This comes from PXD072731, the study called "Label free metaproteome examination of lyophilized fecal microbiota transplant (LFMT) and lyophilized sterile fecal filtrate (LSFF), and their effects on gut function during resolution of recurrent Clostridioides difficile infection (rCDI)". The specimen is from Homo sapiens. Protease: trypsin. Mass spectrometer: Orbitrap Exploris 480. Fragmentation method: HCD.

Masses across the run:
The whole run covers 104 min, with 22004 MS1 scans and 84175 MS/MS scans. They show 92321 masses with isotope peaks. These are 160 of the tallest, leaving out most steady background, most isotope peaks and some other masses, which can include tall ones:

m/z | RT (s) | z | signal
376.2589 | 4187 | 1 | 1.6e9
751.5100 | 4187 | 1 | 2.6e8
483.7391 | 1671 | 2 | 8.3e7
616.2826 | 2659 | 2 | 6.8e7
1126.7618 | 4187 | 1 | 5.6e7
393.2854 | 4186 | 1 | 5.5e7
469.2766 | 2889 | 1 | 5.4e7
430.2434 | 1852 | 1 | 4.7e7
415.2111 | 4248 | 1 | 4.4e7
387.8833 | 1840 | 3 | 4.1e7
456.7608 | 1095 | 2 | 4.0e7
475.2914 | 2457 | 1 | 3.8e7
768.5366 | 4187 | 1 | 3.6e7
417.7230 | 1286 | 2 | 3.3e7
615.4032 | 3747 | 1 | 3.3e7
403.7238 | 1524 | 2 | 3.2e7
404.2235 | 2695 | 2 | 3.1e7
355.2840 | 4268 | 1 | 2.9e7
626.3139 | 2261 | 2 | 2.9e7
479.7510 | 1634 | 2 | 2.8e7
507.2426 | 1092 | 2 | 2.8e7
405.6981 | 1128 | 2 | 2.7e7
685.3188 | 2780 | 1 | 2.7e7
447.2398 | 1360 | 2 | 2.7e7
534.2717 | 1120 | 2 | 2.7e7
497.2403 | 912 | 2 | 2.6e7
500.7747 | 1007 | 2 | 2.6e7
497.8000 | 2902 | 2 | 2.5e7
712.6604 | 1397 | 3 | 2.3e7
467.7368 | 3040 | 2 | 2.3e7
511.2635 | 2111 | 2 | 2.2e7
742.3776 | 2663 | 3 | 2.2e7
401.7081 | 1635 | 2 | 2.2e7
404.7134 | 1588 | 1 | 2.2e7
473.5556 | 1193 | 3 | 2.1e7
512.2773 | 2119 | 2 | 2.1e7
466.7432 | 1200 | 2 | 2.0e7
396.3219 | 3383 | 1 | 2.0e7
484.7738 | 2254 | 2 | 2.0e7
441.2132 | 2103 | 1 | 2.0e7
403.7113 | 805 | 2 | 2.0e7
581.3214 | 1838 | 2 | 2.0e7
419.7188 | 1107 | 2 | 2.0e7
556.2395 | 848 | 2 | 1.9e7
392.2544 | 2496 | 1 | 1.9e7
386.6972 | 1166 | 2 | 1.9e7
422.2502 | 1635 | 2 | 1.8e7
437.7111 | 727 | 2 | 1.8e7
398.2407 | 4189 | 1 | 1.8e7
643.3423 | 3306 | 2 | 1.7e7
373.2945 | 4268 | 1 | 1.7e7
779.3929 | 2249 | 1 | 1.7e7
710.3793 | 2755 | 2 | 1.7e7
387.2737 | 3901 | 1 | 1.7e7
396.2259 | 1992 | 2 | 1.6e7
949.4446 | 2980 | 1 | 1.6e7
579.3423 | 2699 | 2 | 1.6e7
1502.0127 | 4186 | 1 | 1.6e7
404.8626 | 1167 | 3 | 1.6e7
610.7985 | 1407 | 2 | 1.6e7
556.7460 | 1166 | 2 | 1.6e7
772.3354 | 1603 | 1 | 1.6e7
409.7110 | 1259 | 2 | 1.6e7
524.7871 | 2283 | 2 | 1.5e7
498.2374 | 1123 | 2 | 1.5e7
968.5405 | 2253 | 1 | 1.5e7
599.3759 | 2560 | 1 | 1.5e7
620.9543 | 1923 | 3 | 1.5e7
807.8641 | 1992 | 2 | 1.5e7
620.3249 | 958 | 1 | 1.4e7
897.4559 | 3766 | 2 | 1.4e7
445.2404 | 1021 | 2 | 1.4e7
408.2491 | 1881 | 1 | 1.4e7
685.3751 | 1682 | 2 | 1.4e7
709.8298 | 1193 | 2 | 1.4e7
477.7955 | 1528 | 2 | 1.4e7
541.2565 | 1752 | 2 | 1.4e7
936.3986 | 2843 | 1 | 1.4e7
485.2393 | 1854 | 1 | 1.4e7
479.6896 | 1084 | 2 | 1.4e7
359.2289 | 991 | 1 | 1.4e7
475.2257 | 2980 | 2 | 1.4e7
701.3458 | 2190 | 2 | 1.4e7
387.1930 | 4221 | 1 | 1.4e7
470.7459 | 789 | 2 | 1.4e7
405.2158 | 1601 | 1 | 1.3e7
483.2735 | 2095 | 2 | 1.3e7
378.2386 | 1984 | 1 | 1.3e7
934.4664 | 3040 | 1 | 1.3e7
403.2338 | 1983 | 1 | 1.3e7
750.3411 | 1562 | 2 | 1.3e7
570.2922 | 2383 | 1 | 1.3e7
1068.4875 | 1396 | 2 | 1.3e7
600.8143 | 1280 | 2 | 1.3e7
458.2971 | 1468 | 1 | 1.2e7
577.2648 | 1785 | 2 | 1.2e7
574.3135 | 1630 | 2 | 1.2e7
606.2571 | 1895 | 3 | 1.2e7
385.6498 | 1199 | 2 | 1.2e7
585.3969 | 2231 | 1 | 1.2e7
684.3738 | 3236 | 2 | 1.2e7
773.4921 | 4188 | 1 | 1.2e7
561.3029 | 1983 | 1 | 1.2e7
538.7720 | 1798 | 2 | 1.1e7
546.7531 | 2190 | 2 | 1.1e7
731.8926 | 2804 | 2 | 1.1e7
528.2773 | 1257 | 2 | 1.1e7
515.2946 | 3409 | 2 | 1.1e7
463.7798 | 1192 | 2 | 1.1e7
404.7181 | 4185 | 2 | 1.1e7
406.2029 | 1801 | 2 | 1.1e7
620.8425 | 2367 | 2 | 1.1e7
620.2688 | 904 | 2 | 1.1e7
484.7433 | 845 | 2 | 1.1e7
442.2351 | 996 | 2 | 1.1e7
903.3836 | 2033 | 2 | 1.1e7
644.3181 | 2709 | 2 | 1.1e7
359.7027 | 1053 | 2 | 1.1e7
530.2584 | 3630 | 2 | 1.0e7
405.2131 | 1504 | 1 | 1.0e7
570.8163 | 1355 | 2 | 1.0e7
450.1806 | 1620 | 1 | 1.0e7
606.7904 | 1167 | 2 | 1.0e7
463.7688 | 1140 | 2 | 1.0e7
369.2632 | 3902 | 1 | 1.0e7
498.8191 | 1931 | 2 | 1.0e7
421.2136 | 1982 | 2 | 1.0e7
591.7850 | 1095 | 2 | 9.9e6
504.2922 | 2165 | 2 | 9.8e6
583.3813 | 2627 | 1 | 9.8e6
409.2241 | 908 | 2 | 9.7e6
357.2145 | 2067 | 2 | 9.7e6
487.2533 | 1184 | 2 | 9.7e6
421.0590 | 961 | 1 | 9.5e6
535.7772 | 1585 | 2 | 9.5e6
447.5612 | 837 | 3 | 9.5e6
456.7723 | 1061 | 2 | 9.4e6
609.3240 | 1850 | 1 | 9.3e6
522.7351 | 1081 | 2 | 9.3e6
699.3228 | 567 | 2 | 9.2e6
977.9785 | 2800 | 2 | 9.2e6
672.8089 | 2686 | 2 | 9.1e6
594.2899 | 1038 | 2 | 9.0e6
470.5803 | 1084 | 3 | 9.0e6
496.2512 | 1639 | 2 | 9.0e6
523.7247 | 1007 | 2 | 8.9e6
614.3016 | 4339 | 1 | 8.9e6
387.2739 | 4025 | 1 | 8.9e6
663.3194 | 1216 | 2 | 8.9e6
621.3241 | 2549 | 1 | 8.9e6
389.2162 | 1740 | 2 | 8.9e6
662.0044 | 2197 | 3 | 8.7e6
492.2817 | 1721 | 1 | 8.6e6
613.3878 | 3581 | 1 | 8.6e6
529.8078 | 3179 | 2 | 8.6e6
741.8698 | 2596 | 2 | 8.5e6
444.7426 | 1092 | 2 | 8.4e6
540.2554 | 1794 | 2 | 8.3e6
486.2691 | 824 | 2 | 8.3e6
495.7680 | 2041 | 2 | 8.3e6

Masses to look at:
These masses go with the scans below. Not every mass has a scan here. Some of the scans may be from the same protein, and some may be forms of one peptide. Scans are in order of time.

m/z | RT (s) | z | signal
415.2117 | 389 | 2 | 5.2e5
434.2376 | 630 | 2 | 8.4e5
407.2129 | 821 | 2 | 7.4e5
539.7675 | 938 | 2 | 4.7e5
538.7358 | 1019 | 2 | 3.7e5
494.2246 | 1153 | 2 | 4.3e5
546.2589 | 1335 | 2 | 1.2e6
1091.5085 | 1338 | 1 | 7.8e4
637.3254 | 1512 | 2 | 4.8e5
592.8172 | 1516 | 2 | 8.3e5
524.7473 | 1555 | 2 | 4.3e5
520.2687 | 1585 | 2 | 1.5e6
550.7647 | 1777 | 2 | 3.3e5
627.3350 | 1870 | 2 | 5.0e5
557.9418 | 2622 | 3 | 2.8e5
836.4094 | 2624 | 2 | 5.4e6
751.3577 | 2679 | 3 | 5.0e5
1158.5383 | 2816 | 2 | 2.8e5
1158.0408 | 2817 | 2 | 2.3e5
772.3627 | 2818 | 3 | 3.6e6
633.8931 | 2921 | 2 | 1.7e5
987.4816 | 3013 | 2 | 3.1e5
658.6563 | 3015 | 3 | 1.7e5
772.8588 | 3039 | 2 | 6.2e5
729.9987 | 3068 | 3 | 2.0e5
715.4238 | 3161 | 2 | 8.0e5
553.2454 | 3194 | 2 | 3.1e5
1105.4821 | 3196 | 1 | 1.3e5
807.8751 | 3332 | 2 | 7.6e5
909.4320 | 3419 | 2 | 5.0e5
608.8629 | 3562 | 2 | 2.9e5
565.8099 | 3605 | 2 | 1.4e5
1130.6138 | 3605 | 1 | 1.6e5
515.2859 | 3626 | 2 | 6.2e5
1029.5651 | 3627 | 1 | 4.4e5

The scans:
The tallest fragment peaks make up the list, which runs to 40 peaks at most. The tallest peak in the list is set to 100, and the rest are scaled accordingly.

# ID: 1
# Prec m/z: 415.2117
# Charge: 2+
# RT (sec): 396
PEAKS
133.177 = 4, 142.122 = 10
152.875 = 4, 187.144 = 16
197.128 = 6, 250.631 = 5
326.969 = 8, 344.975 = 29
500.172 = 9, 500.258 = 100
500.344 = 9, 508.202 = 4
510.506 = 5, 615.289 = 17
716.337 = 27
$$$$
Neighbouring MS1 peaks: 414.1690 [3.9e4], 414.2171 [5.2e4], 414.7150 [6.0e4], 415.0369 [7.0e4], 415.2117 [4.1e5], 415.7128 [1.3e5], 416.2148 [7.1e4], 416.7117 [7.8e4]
Top hit: ITDPNNR
Match confidence: 98%
Competing matches: -
Source protein: Sucrase-isomaltase, intestinal (SI, P14410)
Fragment ions:
mz,ion
500.258,y(4)
716.337,y(6)
615.289,y(5)
187.144,a(2)
197.128,b(2)-H2O
250.631,y(4)^2+

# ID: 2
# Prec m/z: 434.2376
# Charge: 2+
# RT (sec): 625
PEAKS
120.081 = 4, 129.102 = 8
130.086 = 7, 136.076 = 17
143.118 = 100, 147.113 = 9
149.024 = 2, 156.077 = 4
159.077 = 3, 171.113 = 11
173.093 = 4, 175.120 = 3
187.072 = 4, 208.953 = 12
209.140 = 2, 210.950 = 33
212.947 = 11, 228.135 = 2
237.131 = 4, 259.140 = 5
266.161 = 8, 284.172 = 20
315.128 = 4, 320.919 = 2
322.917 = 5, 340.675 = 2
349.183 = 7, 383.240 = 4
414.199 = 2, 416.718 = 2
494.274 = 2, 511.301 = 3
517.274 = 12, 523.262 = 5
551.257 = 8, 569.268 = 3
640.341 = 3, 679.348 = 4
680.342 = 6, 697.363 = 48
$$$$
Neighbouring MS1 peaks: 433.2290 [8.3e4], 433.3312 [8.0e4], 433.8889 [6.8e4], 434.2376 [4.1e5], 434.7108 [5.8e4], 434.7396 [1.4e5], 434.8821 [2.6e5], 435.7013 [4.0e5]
Top hit: GIGEQVHK
Match confidence: 99%
Competing matches: -
Source protein: Sucrase-isomaltase, intestinal (SI, P14410)
Fragment ions:
mz,ion
143.118,a(2)
697.363,y(6)
284.172,y(2)
171.113,b(2)
147.113,y(1)
129.102,y(1)-H2O
266.161,y(2)-H2O
130.086,y(1)-NH3
349.183,y(6)^2+
680.342,y(6)-NH3
383.240,y(3)
315.128,internal GEQ
679.348,y(6)-H2O
187.072,internal GE
511.301,y(4)
640.341,y(5)
159.077,internal GE-CO
494.274,y(4)-NH3
414.199,internal GEQV
228.135,b(3)
340.675,y(6)-NH3^2+

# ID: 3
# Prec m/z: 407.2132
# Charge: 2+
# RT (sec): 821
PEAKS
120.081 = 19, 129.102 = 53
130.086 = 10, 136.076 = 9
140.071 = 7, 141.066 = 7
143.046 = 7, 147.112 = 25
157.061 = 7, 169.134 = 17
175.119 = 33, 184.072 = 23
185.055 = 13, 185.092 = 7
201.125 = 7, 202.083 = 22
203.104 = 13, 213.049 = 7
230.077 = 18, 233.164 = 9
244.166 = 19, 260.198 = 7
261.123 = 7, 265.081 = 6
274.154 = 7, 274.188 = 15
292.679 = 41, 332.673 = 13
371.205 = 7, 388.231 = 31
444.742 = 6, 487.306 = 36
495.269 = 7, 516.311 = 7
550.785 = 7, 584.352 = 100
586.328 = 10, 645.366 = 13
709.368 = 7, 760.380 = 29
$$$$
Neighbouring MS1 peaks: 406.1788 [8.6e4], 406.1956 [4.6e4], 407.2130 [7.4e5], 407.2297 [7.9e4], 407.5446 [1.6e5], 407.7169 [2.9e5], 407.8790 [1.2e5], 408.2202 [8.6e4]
Top hit: NDPVNVR
Match confidence: 99%
Competing matches: -
Source protein: Sucrase-isomaltase, intestinal (SI, P14410)
Fragment ions:
mz,ion
584.352,y(5)
292.679,y(5)^2+
175.119,y(1)
388.231,y(3)
202.083,a(2)
230.077,b(2)
274.188,y(2)
371.205,y(3)-NH3
213.049,b(2)-NH3

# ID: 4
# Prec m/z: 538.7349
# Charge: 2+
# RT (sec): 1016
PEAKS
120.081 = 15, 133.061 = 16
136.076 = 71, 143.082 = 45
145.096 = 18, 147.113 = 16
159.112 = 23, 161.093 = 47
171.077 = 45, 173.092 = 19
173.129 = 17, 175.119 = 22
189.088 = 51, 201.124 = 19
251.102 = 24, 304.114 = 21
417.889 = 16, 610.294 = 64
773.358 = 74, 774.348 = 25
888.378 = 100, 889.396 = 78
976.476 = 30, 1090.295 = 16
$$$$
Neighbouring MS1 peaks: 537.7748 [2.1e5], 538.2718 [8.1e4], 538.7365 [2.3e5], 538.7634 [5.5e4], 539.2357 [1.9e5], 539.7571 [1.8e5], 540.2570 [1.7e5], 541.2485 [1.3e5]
Top hit: STDYANSYR
Match confidence: 99%
Competing matches: -
Source protein: CUB and zona pellucida-like domain-containing protein 1 (CUZD1, Q86UP6)
Fragment ions:
mz,ion
888.378,y(7)
773.358,y(6)
136.076,immonium Y
610.294,y(5)
189.088,b(2)
161.093,a(2)
171.077,b(2)-H2O
251.102,internal SY
175.119,y(1)
304.114,b(3)

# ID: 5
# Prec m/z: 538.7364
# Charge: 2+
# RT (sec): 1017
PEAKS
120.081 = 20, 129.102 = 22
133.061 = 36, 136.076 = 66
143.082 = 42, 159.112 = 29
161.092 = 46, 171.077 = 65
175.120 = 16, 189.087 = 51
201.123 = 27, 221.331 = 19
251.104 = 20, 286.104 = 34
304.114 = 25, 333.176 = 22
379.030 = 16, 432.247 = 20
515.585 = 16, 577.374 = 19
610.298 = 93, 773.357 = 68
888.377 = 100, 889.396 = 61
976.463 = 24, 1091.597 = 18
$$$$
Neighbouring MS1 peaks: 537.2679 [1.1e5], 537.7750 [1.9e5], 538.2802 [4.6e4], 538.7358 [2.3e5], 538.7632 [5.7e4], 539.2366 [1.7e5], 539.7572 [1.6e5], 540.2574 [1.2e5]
The same precursor as scan 4 and at about the same time. Recurring here: that scan's b(2), b(3), y(1), y(5), y(6) and y(7).
Top hit: STDYANSYR
Match confidence: 99%
Competing matches: -
Source protein: CUB and zona pellucida-like domain-containing protein 1 (CUZD1, Q86UP6)
Fragment ions:
mz,ion
888.377,y(7)
610.298,y(5)
773.357,y(6)
136.076,immonium Y
171.077,b(2)-H2O
189.087,b(2)
161.092,a(2)
286.104,b(3)-H2O
304.114,b(3)
251.104,internal SY
175.120,y(1)

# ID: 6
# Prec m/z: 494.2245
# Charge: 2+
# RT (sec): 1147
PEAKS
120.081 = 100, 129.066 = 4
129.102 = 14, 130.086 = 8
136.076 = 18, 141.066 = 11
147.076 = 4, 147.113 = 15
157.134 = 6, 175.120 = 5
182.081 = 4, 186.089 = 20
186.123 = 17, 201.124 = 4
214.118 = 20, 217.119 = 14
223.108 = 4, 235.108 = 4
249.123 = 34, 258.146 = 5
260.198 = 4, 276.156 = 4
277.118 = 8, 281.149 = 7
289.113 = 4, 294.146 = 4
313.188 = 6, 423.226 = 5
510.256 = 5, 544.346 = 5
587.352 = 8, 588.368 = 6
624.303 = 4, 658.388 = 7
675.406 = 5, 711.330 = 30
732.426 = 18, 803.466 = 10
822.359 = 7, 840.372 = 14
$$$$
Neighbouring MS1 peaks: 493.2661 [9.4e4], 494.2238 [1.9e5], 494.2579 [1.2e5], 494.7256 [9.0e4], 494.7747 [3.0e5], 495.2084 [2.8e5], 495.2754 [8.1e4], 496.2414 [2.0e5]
Top hit: FESNSFEK
Match confidence: 99%
Competing matches: -
Source protein: CUB and zona pellucida-like domain-containing protein 1 (CUZD1, Q86UP6)
Fragment ions:
mz,ion
120.081,immonium F
249.123,a(2)
711.330,y(6)
147.113,y(1)
129.102,y(1)-H2O
840.372,y(7)
130.086,y(1)-NH3
277.118,b(2)
822.359,y(7)-H2O
423.226,y(3)
258.146,y(2)-H2O
510.256,y(4)
276.156,y(2)
624.303,y(5)
289.113,internal SNS
235.108,internal SF

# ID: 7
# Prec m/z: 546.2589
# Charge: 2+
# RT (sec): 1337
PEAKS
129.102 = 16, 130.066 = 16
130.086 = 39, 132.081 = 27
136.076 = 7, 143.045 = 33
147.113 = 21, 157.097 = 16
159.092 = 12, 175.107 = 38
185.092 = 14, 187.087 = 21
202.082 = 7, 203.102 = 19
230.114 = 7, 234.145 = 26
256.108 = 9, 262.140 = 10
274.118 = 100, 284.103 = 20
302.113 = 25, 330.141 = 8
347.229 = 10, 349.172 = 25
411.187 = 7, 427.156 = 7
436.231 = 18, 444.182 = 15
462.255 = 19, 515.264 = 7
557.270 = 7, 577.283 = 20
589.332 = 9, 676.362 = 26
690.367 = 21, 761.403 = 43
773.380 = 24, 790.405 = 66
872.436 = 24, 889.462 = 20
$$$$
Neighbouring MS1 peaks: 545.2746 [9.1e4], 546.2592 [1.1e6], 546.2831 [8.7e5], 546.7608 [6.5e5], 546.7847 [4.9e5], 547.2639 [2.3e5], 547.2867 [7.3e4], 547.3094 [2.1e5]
Top hit: DWNSNQISK
Match confidence: 99%
Competing matches: -
Source protein: Chymotrypsin-like elastase family member 2A (CELA2A, P08217)
Fragment ions:
mz,ion
274.118,a(2)
790.405,y(7)
130.086,y(1)-NH3
234.145,y(2)
676.362,y(6)
302.113,b(2)
773.380,y(7)-NH3
147.113,y(1)
284.103,b(2)-H2O
129.102,y(1)-H2O
444.182,internal NSNQ
159.092,immonium W
347.229,y(3)
589.332,y(5)
330.141,internal SNQ
202.082,internal NS

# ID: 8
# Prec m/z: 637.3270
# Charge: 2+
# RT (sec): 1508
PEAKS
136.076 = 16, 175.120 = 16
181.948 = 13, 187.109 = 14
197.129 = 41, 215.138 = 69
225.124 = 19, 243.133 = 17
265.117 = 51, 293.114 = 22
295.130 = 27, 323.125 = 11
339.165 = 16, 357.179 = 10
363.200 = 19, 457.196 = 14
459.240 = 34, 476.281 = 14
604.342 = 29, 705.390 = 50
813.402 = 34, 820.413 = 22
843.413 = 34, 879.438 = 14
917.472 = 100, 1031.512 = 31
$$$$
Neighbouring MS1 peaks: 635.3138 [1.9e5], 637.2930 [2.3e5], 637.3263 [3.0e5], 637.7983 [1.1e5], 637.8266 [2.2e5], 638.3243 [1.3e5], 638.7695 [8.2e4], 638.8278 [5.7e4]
Top hit: EINPDTGAISTR
Match confidence: 90%
Competing matches: -
Source protein: Cadherin-1 (CDH1, P12830)
Fragment ions:
mz,ion
917.472,y(9)
215.138,a(2)
705.390,y(7)
459.240,y(9)^2+
1031.512,y(10)
604.342,y(6)
820.413,y(8)
225.124,b(2)-H2O
363.200,y(3)
243.133,b(2)
175.120,y(1)
339.165,b(3)-H2O
476.281,y(4)
357.179,b(3)

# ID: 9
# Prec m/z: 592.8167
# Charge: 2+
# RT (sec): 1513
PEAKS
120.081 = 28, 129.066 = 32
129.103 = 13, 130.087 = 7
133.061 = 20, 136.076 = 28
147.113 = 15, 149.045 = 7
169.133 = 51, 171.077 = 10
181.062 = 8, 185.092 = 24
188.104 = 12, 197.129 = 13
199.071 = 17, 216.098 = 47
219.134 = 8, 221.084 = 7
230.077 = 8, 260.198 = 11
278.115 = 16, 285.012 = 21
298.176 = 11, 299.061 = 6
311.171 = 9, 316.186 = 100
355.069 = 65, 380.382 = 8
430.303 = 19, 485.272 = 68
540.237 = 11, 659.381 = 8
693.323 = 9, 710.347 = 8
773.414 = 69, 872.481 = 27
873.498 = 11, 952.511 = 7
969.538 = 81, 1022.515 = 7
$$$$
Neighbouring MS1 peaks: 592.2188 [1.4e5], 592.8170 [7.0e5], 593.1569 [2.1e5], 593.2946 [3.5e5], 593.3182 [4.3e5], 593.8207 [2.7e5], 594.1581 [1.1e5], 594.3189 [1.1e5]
Top hit: TNPVNNDGILK
Match confidence: 99%
Competing matches: -
Source protein: Cadherin-1 (CDH1, P12830)
Fragment ions:
mz,ion
969.538,y(9)
773.414,y(7)
485.272,y(9)^2+
169.133,internal PV-CO
216.098,b(2)
872.481,y(8)
430.303,y(4)
199.071,b(2)-NH3
147.113,y(1)
197.129,internal PV
129.103,y(1)-H2O
188.104,a(2)
260.198,y(2)
311.171,internal NPV
659.381,y(6)
230.077,internal ND
952.511,y(9)-NH3
130.087,y(1)-NH3

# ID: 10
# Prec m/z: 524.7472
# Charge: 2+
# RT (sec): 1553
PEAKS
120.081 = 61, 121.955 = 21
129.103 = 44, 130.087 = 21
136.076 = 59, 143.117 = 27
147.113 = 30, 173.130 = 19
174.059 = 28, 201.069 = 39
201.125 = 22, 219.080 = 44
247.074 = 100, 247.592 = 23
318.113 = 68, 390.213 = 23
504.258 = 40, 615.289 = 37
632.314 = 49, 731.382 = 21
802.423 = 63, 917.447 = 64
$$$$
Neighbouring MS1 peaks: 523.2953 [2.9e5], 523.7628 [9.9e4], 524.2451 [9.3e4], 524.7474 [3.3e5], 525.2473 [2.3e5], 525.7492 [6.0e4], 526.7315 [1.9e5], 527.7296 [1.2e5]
Top hit: MDAVQNWGK
Match confidence: 99%
Competing matches: -
Source protein: Sucrase-isomaltase, intestinal (SI, P14410)
Fragment ions:
mz,ion
247.074,b(2)
318.113,b(3)
917.447,y(8)
802.423,y(7)
632.314,y(5)
219.080,a(2)
129.103,y(1)-H2O
504.258,y(4)
615.289,y(5)-NH3
147.113,y(1)
390.213,y(3)
731.382,y(6)
130.087,y(1)-NH3

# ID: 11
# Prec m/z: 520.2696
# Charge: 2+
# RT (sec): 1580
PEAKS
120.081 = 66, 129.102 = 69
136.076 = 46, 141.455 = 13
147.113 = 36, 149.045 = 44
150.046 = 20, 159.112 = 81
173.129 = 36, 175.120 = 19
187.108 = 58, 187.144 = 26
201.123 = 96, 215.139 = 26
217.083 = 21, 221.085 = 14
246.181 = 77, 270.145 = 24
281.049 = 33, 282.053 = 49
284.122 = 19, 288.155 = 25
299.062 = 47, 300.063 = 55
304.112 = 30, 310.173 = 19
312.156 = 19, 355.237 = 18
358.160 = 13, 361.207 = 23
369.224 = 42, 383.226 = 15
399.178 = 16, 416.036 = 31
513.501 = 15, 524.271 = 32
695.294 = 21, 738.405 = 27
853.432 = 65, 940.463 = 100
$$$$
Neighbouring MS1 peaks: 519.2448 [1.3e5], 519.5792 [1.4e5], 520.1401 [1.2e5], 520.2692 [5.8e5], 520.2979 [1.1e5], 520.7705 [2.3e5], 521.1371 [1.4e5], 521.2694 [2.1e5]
Top hit: VSDTLYDVK
Match confidence: 99%
Competing matches: -
Source protein: Sucrase-isomaltase, intestinal (SI, P14410)
Fragment ions:
mz,ion
940.463,y(8)
159.112,a(2)
246.181,y(2)
129.102,y(1)-H2O
853.432,y(7)
187.108,b(2)
136.076,immonium Y
147.113,y(1)
524.271,y(4)
304.112,internal SDT
738.405,y(6)
361.207,y(3)
284.122,b(3)-H2O
310.173,y(5)-H2O^2+

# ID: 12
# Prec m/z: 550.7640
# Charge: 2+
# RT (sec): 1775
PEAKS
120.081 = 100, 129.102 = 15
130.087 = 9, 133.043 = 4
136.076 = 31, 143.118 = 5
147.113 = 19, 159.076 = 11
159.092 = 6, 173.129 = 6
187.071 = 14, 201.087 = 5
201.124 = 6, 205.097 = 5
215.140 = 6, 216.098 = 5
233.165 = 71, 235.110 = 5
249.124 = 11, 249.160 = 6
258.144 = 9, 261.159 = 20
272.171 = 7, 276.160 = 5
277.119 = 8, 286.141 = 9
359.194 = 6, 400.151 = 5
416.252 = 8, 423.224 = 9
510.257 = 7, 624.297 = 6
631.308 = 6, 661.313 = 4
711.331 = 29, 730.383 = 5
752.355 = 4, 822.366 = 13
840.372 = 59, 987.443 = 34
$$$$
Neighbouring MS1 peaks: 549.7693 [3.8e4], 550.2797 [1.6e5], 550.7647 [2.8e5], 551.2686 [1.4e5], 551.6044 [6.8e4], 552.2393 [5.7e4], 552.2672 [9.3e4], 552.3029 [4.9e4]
Against scan 6, this peptide measures about 113.08 Da heavier. The peaks in common include that scan's y(1), y(3), y(4), y(5), y(6) and y(7).
Top hit: LFESNSFEK
Match confidence: 99%
Competing matches: -
Source protein: CUB and zona pellucida-like domain-containing protein 1 (CUZD1, Q86UP6)
Fragment ions:
mz,ion
120.081,immonium F
233.165,a(2)
840.372,y(7)
987.443,y(8)
711.331,y(6)
261.159,b(2)
147.113,y(1)
129.102,y(1)-H2O
822.366,y(7)-H2O
249.124,internal FE-CO
258.144,y(2)-H2O
130.087,y(1)-NH3
423.224,y(3)
277.119,internal FE
510.257,y(4)
624.297,y(5)
235.110,internal SF

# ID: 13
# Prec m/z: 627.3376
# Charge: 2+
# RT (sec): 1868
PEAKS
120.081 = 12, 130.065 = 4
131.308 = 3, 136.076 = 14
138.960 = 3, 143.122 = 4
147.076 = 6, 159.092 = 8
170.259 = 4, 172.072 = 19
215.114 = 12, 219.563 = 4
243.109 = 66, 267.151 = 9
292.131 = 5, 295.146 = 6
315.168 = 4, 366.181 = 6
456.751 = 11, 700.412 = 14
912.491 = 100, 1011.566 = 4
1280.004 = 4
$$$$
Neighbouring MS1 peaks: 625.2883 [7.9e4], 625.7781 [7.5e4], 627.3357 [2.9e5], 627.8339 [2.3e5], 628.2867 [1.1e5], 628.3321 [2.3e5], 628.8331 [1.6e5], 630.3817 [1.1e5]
Top hit: NGAVPDVLQQGR
Match confidence: 65%
Competing matches: other [35%]
Source protein: Chymotrypsin-like elastase family member 2A (CELA2A, P08217), if the peptide is right
Fragment ions:
mz,ion
912.491,y(8)
243.109,b(3)
172.072,b(2)
700.412,y(6)
215.114,a(3)
456.751,y(8)^2+
1011.566,y(9)

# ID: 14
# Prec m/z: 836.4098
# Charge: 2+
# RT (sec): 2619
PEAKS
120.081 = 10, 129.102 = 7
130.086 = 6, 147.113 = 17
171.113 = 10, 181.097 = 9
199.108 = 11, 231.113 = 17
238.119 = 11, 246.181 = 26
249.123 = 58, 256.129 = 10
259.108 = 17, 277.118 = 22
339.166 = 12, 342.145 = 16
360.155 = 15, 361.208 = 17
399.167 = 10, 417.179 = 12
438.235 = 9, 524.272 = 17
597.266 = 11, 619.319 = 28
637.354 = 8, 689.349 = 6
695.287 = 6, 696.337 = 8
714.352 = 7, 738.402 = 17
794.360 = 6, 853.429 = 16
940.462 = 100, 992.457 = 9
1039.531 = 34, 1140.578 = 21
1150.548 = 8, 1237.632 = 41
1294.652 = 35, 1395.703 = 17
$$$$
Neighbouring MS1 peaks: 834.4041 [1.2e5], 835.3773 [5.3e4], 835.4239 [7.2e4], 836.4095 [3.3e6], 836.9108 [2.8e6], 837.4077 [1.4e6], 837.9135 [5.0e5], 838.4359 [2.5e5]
Against scan 11, this peptide measures about 632.28 Da heavier. Shared peaks include that scan's y(1), y(2), y(3), y(4), y(6), y(7) and y(8).
Top hit: EFTGPTVSDTLYDVK
Match confidence: 99%
Competing matches: -
Source protein: Sucrase-isomaltase, intestinal (SI, P14410)
Fragment ions:
mz,ion
940.462,y(8)
249.123,a(2)
1237.632,y(11)
1294.652,y(12)
1039.531,y(9)
619.319,y(11)^2+
246.181,y(2)
277.118,b(2)
1140.578,y(10)
259.108,b(2)-H2O
1395.703,y(13)
147.113,y(1)
524.272,y(4)
361.208,y(3)
738.402,y(6)
853.429,y(7)
360.155,b(3)-H2O
417.179,b(4)-H2O
199.108,internal PT
238.119,internal TGP-H2O
256.129,internal TGP
171.113,internal PT-CO
120.081,immonium F
181.097,internal PT-H2O
637.354,y(5)
129.102,y(1)-H2O
714.352,b(7)-H2O
130.086,y(1)-NH3
689.349,y(13)-H2O^2+

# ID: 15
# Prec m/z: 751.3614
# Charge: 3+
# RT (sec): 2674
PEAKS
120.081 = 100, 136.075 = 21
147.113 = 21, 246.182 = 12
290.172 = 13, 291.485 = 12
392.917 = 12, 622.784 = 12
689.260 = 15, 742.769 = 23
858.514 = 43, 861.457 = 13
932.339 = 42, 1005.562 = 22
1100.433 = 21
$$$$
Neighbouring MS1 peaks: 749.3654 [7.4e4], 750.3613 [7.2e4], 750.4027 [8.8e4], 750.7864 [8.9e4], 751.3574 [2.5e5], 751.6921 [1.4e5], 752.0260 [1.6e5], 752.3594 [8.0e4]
Top hit: SDGYEHQDPAFFGQNSLLVK
Match confidence: 90%
Competing matches: -
Source protein: Sucrase-isomaltase, intestinal (SI, P14410)
Fragment ions:
mz,ion
120.081,immonium F
858.514,y(8)
932.339,b(8)
1005.562,y(9)
147.113,y(1)
136.075,immonium Y
1100.433,b(10)
689.260,b(6)
246.182,y(2)

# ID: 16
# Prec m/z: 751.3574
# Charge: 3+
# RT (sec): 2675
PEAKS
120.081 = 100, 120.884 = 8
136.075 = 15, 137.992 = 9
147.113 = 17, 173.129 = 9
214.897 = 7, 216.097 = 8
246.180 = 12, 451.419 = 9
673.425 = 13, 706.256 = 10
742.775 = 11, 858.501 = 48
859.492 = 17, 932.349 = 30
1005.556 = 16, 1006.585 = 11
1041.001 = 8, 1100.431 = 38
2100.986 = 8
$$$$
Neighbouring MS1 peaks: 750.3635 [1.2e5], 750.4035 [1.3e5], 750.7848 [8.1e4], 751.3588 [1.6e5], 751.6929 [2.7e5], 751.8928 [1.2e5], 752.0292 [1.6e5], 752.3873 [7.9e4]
Same precursor as scan 15 and at about the same time. Shared peaks include that scan's b(8), b(10), y(1), y(2), y(8) and y(9).
Top hit: SDGYEHQDPAFFGQNSLLVK
Match confidence: 90%
Competing matches: -
Source protein: Sucrase-isomaltase, intestinal (SI, P14410)
Fragment ions:
mz,ion
120.081,immonium F
858.501,y(8)
1100.431,b(10)
932.349,b(8)
147.113,y(1)
1005.556,y(9)
136.075,immonium Y
673.425,y(6)
246.180,y(2)

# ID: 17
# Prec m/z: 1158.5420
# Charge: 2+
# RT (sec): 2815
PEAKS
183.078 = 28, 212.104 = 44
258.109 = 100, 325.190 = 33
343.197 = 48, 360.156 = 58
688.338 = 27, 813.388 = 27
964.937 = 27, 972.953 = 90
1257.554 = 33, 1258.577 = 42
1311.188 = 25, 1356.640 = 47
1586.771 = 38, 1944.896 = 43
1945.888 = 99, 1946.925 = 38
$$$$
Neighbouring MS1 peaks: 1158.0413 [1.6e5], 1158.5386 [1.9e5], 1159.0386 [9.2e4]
Top hit: EAGIPFDTQVTDIDYMEDKK with an M+1 precursor
Match confidence: 90%
Competing matches: -
Source protein: Sucrase-isomaltase, intestinal (SI, P14410)
Fragment ions:
mz,ion
258.109,b(3)
1945.888,y(16) M+1
972.953,y(16)^2+
360.156,internal PFD
1356.640,y(11)
1944.896,y(16)
183.078,b(2)-H2O
813.388,y(6)

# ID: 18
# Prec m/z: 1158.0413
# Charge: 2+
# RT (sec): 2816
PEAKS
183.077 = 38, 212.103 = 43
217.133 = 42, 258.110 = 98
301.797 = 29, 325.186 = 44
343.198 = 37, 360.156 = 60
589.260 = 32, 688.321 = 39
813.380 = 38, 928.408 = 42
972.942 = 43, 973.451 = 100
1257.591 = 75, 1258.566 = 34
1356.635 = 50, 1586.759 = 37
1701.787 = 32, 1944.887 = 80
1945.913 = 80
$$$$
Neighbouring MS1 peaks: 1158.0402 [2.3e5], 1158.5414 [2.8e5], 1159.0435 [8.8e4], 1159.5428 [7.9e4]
Top hit: EAGIPFDTQVTDIDYMEDKK
Match confidence: 90%
Competing matches: -
Source protein: Sucrase-isomaltase, intestinal (SI, P14410)
Fragment ions:
mz,ion
258.110,b(3)
1944.887,y(16)
360.156,internal PFD
1356.635,y(11)
972.942,y(16)^2+
928.408,y(7)
183.077,b(2)-H2O
813.380,y(6)
589.260,internal PFDTQ

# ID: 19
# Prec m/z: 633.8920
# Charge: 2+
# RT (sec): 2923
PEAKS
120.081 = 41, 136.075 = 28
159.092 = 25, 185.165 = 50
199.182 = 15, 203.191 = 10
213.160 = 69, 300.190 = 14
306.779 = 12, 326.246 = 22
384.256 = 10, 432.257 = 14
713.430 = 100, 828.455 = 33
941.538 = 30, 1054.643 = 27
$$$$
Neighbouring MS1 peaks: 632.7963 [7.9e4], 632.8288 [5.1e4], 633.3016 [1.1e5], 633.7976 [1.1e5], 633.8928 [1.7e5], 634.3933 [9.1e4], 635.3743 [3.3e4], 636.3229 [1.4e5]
Top hit: VIILDPAISIGR
Match confidence: 90%
Competing matches: -
Source protein: Sucrase-isomaltase, intestinal (SI, P14410)
Fragment ions:
mz,ion
713.430,y(7)
213.160,b(2)
185.165,a(2)
828.455,y(8)
941.538,y(9)
1054.643,y(10)
326.246,b(3)
432.257,y(4)

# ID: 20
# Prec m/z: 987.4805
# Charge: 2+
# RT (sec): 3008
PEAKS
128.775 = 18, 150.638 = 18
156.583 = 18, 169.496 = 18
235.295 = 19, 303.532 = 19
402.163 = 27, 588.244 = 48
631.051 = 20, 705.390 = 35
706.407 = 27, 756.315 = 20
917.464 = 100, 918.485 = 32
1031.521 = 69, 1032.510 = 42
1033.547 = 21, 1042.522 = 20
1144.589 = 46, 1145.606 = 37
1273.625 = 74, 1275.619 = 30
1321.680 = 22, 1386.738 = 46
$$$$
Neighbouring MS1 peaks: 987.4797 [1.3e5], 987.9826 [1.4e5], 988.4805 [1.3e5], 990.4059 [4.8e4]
Against scan 8, this peptide measures about 700.31 Da heavier. Shared peaks include that scan's y(7), y(9) and y(10).
Top hit: DTANWLEINPDTGAISTR
Match confidence: 90%
Competing matches: -
Source protein: Cadherin-1 (CDH1, P12830)
Fragment ions:
mz,ion
917.464,y(9)
1273.625,y(12)
1031.521,y(10)
588.244,b(5)
1386.738,y(13)
1144.589,y(11)
705.390,y(7)
402.163,b(4)

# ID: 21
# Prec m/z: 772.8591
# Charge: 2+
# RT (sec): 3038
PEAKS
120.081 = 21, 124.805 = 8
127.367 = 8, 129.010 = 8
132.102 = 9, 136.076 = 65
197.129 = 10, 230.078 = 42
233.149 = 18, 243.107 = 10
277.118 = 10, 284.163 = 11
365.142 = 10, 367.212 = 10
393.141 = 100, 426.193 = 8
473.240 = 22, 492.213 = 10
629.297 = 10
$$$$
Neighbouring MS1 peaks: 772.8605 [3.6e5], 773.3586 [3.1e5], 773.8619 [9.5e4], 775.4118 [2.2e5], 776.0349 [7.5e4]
Top hit: NDYVPVFESSSSTL
Match confidence: 85%
Competing matches: other [15%]
Source protein: CUB and zona pellucida-like domain-containing protein 1 (CUZD1, Q86UP6)
Fragment ions:
mz,ion
393.141,b(3)
136.076,immonium Y
230.078,b(2)
473.240,internal PVFE
120.081,immonium F
233.149,y(2)
277.118,internal FE
492.213,b(4)
365.142,a(3)
197.129,internal VP
132.102,y(1)

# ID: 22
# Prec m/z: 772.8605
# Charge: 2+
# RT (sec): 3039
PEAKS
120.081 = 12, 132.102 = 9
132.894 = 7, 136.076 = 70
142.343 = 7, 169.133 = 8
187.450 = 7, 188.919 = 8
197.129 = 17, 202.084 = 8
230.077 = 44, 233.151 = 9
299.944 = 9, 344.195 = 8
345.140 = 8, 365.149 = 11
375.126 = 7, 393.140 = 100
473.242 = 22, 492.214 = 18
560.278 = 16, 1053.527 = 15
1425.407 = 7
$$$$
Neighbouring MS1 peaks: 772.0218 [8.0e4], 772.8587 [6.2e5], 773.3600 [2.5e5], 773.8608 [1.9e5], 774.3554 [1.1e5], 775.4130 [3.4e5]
The same precursor as scan 21 and at about the same time. Recurring here: scan 21's b(2), b(3), b(4), y(1) and y(2).
Top hit: NDYVPVFESSSSTL
Match confidence: 80%
Competing matches: other [20%]
Source protein: CUB and zona pellucida-like domain-containing protein 1 (CUZD1, Q86UP6), if the peptide is right
Fragment ions:
mz,ion
393.140,b(3)
136.076,immonium Y
230.077,b(2)
473.242,internal PVFE
492.214,b(4)
197.129,internal VP
1053.527,y(10)
120.081,immonium F
365.149,a(3)
233.151,y(2)
132.102,y(1)
169.133,internal VP-CO
202.084,a(2)
344.195,internal PVF
375.126,b(3)-H2O

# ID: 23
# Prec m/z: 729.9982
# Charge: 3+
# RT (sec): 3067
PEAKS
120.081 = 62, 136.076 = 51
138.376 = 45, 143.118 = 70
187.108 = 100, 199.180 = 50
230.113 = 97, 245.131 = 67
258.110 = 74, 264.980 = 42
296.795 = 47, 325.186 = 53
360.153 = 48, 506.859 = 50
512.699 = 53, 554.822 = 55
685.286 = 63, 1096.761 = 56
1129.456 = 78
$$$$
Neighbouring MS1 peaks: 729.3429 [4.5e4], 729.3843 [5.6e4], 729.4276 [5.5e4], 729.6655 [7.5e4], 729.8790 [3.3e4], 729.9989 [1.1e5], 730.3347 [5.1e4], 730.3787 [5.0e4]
Top hit: EAGIPFDTQVTDIDYMEDK with an M+1 precursor
Match confidence: 60%
Competing matches: other [40%]
Source protein: Sucrase-isomaltase, intestinal (SI, P14410), if the peptide is right
Fragment ions:
mz,ion
230.113,a(3)
1129.456,y(9)
258.110,b(3)
685.286,y(5)
120.081,immonium F
136.076,immonium Y
360.153,internal PFD

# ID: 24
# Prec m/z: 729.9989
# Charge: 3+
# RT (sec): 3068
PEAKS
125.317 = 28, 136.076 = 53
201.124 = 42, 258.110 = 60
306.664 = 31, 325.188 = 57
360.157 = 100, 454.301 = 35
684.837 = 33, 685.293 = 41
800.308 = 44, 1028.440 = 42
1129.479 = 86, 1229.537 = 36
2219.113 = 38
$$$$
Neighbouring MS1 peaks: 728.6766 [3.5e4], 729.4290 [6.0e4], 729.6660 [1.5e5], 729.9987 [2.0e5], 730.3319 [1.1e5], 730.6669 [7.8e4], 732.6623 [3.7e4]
Top hit: EAGIPFDTQVTDIDYMEDK with an M+1 precursor
Match confidence: 90%
Competing matches: -
Source protein: Sucrase-isomaltase, intestinal (SI, P14410)
Fragment ions:
mz,ion
360.157,internal PFD
1129.479,y(9)
258.110,b(3)
136.076,immonium Y
800.308,y(6)
1028.440,y(8)
201.124,internal VT
685.293,y(5)

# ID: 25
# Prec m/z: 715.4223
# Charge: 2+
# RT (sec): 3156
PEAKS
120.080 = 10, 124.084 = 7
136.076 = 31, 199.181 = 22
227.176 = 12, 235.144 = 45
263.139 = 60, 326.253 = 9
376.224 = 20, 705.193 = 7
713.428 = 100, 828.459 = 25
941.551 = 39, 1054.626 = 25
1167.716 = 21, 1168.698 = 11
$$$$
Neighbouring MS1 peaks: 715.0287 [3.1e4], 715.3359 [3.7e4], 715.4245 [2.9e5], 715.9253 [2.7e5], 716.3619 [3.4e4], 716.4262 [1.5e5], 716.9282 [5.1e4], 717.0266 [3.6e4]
Compared with scan 19, this peptide measures about 163.06 Da heavier. Shared peaks include scan 19's y(7), y(8), y(9) and y(10). Shifted by that mass: that scan's b(2) to 376.224 (b(3) here).
Top hit: YVIILDPAISIGR
Match confidence: 90%
Competing matches: -
Source protein: Sucrase-isomaltase, intestinal (SI, P14410)
Fragment ions:
mz,ion
713.428,y(7)
263.139,b(2)
235.144,a(2)
941.551,y(9)
136.076,immonium Y
828.459,y(8)
1054.626,y(10)
199.181,internal II-CO
1167.716,y(11)
376.224,b(3)
227.176,internal II

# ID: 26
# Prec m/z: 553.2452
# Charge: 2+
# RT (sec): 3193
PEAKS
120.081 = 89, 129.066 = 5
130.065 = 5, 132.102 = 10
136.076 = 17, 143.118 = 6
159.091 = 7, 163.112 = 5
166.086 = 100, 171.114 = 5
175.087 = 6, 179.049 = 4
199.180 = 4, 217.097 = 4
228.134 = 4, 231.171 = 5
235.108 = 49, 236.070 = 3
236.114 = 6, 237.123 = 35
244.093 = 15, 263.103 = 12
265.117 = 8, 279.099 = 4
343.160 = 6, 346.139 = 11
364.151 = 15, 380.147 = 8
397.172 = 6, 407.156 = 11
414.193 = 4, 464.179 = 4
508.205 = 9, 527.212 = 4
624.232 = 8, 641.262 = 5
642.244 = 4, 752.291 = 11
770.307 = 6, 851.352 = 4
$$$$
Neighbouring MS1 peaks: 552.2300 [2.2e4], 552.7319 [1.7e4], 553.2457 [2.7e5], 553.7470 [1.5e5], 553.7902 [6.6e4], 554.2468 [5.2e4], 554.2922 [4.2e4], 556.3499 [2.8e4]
Top hit: DFTYDQVAF
Match confidence: 99%
Competing matches: -
Source protein: Sucrase-isomaltase, intestinal (SI, P14410)
Fragment ions:
mz,ion
166.086,y(1)
120.081,immonium F
235.108,a(2)
237.123,y(2)
136.076,immonium Y
244.093,internal DQ
364.151,b(3)
263.103,b(2)
752.291,b(6)-H2O
407.156,internal YDQ
346.139,b(3)-H2O
508.205,internal TYDQ
624.232,b(5)-H2O
380.147,internal TYD
265.117,internal TY
143.118,internal VA-CO
770.307,b(6)
343.160,internal DQV
171.114,internal VA
642.244,b(5)
527.212,b(4)
851.352,b(7)-H2O
228.134,internal QV
279.099,internal YD

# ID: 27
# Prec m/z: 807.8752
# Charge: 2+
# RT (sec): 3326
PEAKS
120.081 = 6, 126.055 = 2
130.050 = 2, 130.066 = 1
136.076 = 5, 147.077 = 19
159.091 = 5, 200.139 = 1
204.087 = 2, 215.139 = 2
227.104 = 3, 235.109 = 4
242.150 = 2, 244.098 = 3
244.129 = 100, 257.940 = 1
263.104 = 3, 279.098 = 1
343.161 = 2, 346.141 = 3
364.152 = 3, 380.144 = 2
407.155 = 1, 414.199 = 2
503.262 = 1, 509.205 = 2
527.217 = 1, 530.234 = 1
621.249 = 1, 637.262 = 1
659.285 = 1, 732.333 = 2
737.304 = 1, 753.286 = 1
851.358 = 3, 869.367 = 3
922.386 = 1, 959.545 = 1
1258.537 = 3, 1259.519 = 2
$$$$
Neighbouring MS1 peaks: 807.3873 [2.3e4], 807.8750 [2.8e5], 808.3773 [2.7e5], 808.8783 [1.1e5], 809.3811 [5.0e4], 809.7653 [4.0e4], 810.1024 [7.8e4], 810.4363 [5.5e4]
Compared with scan 26, the neutral mass is about 509.26 Da heavier. Shared peaks include scan 26's b(2), b(3) and b(4).
Top hit: DFTYDQVAFNGLPQ
Match confidence: 99%
Competing matches: -
Source protein: Sucrase-isomaltase, intestinal (SI, P14410)
Fragment ions:
mz,ion
244.129,y(2)
147.077,y(1)
120.081,immonium F
136.076,immonium Y
235.109,a(2)
346.141,b(3)-H2O
227.104,y(2)-NH3
1258.537,b(11)
851.358,b(7)-H2O
364.152,b(3)
869.367,b(7)
263.104,b(2)
130.050,y(1)-NH3
414.199,internal DQVA
380.144,internal TYD
509.205,b(4)-H2O
343.161,internal DQV
407.155,internal YDQ
279.098,internal YD
527.217,b(4)
922.386,b(8)-H2O

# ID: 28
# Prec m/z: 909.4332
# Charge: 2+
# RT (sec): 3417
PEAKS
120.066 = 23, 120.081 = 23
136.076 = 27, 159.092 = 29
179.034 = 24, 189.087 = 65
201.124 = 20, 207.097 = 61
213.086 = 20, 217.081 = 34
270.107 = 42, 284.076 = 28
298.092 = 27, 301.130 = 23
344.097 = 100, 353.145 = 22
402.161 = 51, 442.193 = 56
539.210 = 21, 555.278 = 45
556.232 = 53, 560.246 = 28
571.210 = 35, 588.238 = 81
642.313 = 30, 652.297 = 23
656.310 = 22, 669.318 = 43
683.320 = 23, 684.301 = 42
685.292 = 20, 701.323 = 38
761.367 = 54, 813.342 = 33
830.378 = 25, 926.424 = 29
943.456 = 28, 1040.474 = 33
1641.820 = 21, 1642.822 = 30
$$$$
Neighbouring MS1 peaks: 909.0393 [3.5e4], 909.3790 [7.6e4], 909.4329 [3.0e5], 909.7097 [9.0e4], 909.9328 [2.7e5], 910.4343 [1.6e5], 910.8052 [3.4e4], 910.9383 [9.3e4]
Compared with scan 20, the neutral mass is about 156.09 Da lighter. Recurring here: that scan's b(4) and b(5). Moved by the same mass: that scan's y(9) to 761.367 (y(8) here).
Top hit: DTANWLEINPDTGAIST
Match confidence: 99%
Competing matches: -
Source protein: Cadherin-1 (CDH1, P12830)
Fragment ions:
mz,ion
588.238,b(5)
189.087,a(2)
207.097,y(2)
442.193,internal PDTGA
761.367,y(8)
402.161,b(4)
555.278,internal PDTGAI
270.107,b(3)-H2O
684.301,b(6)-NH3
701.323,b(6)
571.210,b(5)-NH3
217.081,b(2)
813.342,b(7)-NH3
1040.474,b(9)-NH3
159.092,immonium W
926.424,b(8)-NH3
943.456,b(8)
560.246,a(5)
830.378,b(7)
301.130,internal NW
683.320,b(6)-H2O
120.066,y(1)
201.124,internal IS
213.086,internal PD

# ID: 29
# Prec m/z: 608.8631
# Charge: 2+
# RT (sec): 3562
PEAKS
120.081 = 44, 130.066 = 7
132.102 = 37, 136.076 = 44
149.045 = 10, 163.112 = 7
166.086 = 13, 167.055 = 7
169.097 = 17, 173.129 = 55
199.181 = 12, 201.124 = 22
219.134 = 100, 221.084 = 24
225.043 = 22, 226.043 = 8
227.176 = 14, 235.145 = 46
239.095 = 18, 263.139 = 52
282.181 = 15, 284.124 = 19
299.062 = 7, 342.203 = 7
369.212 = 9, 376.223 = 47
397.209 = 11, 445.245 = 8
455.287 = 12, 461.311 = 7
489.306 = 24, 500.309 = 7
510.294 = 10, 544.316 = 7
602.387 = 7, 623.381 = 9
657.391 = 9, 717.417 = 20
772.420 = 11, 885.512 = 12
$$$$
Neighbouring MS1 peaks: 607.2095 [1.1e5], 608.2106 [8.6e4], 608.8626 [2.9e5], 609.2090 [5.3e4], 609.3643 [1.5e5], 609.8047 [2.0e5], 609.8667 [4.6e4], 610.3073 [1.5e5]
Compared with scan 25, this peptide measures about 213.12 Da lighter. Recurring here: scan 25's b(2) and b(3). Shifted by that mass: scan 25's y(7) to 500.309 (y(5) here).
Top hit: YVIILDPAISI
Match confidence: 99%
Competing matches: -
Source protein: Sucrase-isomaltase, intestinal (SI, P14410)
Fragment ions:
mz,ion
219.134,y(2)
263.139,b(2)
376.223,b(3)
235.145,a(2)
136.076,immonium Y
132.102,y(1)
489.306,b(4)
201.124,y(2)-H2O
717.417,b(6)
284.124,internal DPA
169.097,internal PA
282.181,internal PAI
227.176,internal II
199.181,internal II-CO
885.512,b(8)
455.287,internal IILD
397.209,internal LDPA
369.212,internal PAIS
602.387,b(5)
500.309,y(5)
342.203,internal ILD
461.311,a(4)

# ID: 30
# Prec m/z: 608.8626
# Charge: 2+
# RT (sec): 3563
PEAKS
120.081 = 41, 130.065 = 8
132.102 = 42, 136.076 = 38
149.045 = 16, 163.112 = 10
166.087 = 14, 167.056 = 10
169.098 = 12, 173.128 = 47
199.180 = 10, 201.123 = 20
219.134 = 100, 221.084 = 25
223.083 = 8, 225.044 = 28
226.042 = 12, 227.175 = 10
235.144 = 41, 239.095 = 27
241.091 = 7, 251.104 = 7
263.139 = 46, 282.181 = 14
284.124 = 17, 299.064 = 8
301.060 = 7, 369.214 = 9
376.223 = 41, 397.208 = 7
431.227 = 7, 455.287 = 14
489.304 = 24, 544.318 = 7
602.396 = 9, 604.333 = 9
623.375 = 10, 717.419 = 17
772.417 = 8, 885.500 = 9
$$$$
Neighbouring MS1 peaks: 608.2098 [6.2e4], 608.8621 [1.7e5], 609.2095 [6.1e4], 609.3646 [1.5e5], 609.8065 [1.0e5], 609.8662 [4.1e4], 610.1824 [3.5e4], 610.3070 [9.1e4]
Same precursor as scan 29 and at about the same time. The peaks in common include scan 29's b(2), b(3), b(4), b(5), b(6), b(8), y(1) and y(2).
Top hit: YVIILDPAISI
Match confidence: 99%
Competing matches: -
Source protein: Sucrase-isomaltase, intestinal (SI, P14410)
Fragment ions:
mz,ion
219.134,y(2)
263.139,b(2)
132.102,y(1)
235.144,a(2)
376.223,b(3)
136.076,immonium Y
489.304,b(4)
201.123,y(2)-H2O
284.124,internal DPA
717.419,b(6)
282.181,internal PAI
455.287,internal IILD
169.098,internal PA
199.180,internal II-CO
227.175,internal II
885.500,b(8)
369.214,internal PAIS
602.396,b(5)
397.208,internal LDPA

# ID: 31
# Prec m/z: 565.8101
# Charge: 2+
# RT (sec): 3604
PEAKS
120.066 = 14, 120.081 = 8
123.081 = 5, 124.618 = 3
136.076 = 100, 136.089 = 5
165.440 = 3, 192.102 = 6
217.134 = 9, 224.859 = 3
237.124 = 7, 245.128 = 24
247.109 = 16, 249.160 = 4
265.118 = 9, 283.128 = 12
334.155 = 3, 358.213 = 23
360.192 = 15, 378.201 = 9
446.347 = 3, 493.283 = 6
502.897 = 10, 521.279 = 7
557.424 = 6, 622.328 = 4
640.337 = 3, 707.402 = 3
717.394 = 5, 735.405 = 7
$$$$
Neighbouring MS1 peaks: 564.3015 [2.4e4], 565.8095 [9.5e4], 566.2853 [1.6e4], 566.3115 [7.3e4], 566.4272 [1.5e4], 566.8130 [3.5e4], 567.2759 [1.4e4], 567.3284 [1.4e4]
Top hit: YTLLPFLYT
Match confidence: 99%
Competing matches: -
Source protein: Sucrase-isomaltase, intestinal (SI, P14410)
Fragment ions:
mz,ion
136.076,immonium Y
245.128,internal PF
358.213,internal LPF
247.109,b(2)-H2O
360.192,b(3)-H2O
120.066,y(1)
283.128,y(2)
265.118,b(2)
378.201,b(3)
217.134,internal PF-CO
120.081,immonium F
735.405,b(6)
237.124,a(2)
521.279,internal PFLY
717.394,b(6)-H2O
622.328,y(5)-H2O
640.337,y(5)

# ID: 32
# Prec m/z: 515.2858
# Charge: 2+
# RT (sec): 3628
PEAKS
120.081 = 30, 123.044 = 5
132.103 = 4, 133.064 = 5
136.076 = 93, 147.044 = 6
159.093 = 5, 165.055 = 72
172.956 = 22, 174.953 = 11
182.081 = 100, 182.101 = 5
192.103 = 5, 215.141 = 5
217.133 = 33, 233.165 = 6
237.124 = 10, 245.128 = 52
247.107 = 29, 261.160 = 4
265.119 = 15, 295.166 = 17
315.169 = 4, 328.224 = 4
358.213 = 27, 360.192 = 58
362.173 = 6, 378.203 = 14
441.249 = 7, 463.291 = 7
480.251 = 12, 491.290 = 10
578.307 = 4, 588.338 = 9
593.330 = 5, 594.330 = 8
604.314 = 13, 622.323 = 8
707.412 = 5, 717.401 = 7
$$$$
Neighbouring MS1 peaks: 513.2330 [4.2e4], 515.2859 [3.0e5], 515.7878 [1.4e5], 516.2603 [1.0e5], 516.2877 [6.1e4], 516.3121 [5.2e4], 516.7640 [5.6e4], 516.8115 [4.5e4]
Relative to scan 31, the neutral mass is about 101.05 Da lighter. The peaks in common include scan 31's b(2) and b(3). Shifted by that mass: that scan's y(2) to 182.081 (y(1) here).
Top hit: YTLLPFLY
Match confidence: 99%
Competing matches: -
Source protein: Sucrase-isomaltase, intestinal (SI, P14410)
Fragment ions:
mz,ion
182.081,y(1)
136.076,immonium Y
360.192,b(3)-H2O
245.128,internal PF
217.133,internal PF-CO
120.081,immonium F
247.107,b(2)-H2O
358.213,internal LPF
295.166,y(2)
265.119,b(2)
378.203,b(3)
491.290,b(4)
237.124,a(2)
588.338,b(5)
463.291,a(4)
717.401,b(6)-H2O
233.165,internal FL-CO
215.141,internal TL
261.160,internal FL
328.224,internal TLL

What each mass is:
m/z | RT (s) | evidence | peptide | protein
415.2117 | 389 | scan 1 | ITDPNNR | SI
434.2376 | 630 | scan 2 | GIGEQVHK | SI
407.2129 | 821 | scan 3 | NDPVNVR | SI
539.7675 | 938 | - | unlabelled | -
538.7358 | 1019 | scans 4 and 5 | STDYANSYR | CUZD1
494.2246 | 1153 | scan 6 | FESNSFEK | CUZD1
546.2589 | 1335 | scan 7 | DWNSNQISK | CELA2A
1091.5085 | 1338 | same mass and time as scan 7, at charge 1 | DWNSNQISK | CELA2A
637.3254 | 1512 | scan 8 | EINPDTGAISTR | CDH1
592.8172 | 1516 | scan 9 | TNPVNNDGILK | CDH1
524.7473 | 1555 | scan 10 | MDAVQNWGK | SI
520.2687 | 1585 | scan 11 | VSDTLYDVK | SI
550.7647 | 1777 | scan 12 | LFESNSFEK | CUZD1
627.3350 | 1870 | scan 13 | NGAVPDVLQQGR (uncertain) | CELA2A, if the peptide is right
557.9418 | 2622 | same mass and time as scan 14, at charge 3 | EFTGPTVSDTLYDVK | SI
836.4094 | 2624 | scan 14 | EFTGPTVSDTLYDVK | SI
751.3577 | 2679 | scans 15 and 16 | SDGYEHQDPAFFGQNSLLVK | SI
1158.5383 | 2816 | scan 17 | EAGIPFDTQVTDIDYMEDKK with an M+1 precursor | SI
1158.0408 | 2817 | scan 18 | EAGIPFDTQVTDIDYMEDKK | SI
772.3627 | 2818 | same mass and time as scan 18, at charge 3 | EAGIPFDTQVTDIDYMEDKK | SI
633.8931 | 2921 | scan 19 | VIILDPAISIGR | SI
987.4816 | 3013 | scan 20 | DTANWLEINPDTGAISTR | CDH1
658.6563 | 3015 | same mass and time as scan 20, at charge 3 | DTANWLEINPDTGAISTR | CDH1
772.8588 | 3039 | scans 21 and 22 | NDYVPVFESSSSTL | CUZD1
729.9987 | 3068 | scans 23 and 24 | EAGIPFDTQVTDIDYMEDK with an M+1 precursor | SI
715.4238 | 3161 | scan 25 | YVIILDPAISIGR | SI
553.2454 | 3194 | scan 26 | DFTYDQVAF | SI
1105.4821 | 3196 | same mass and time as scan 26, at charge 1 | DFTYDQVAF | SI
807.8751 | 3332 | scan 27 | DFTYDQVAFNGLPQ | SI
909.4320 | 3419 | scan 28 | DTANWLEINPDTGAIST | CDH1
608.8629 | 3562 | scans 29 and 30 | YVIILDPAISI | SI
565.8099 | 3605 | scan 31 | YTLLPFLYT | SI
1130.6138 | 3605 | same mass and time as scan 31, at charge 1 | YTLLPFLYT | SI
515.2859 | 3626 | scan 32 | YTLLPFLY | SI
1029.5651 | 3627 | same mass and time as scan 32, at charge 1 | YTLLPFLY | SI

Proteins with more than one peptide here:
- Scans 1, 2, 3, 10, 11, 14, 15, 16, 17, 18, 19, 24, 25, 26, 27, 29, 30, 31 and 32: 16 peptides of Sucrase-isomaltase, intestinal (SI, P14410). These scans cover residues 68-74, 162-168, 179-193, 240-247, 377-410, 422-434, 546-554, 664-683 and 693-701 of its 1827 residues. Scan 23 may belong here too.
- Scans 4, 5, 6, 12 and 21: 4 peptides of CUB and zona pellucida-like domain-containing protein 1 (CUZD1, Q86UP6). These scans cover residues 110-123, 248-256 and 399-407 of its 607 residues. Scan 22 may belong here too.
- Scans 8, 9, 20 and 28: 4 peptides of Cadherin-1 (CDH1, P12830). These scans cover residues 427-437 and 528-545 of its 882 residues.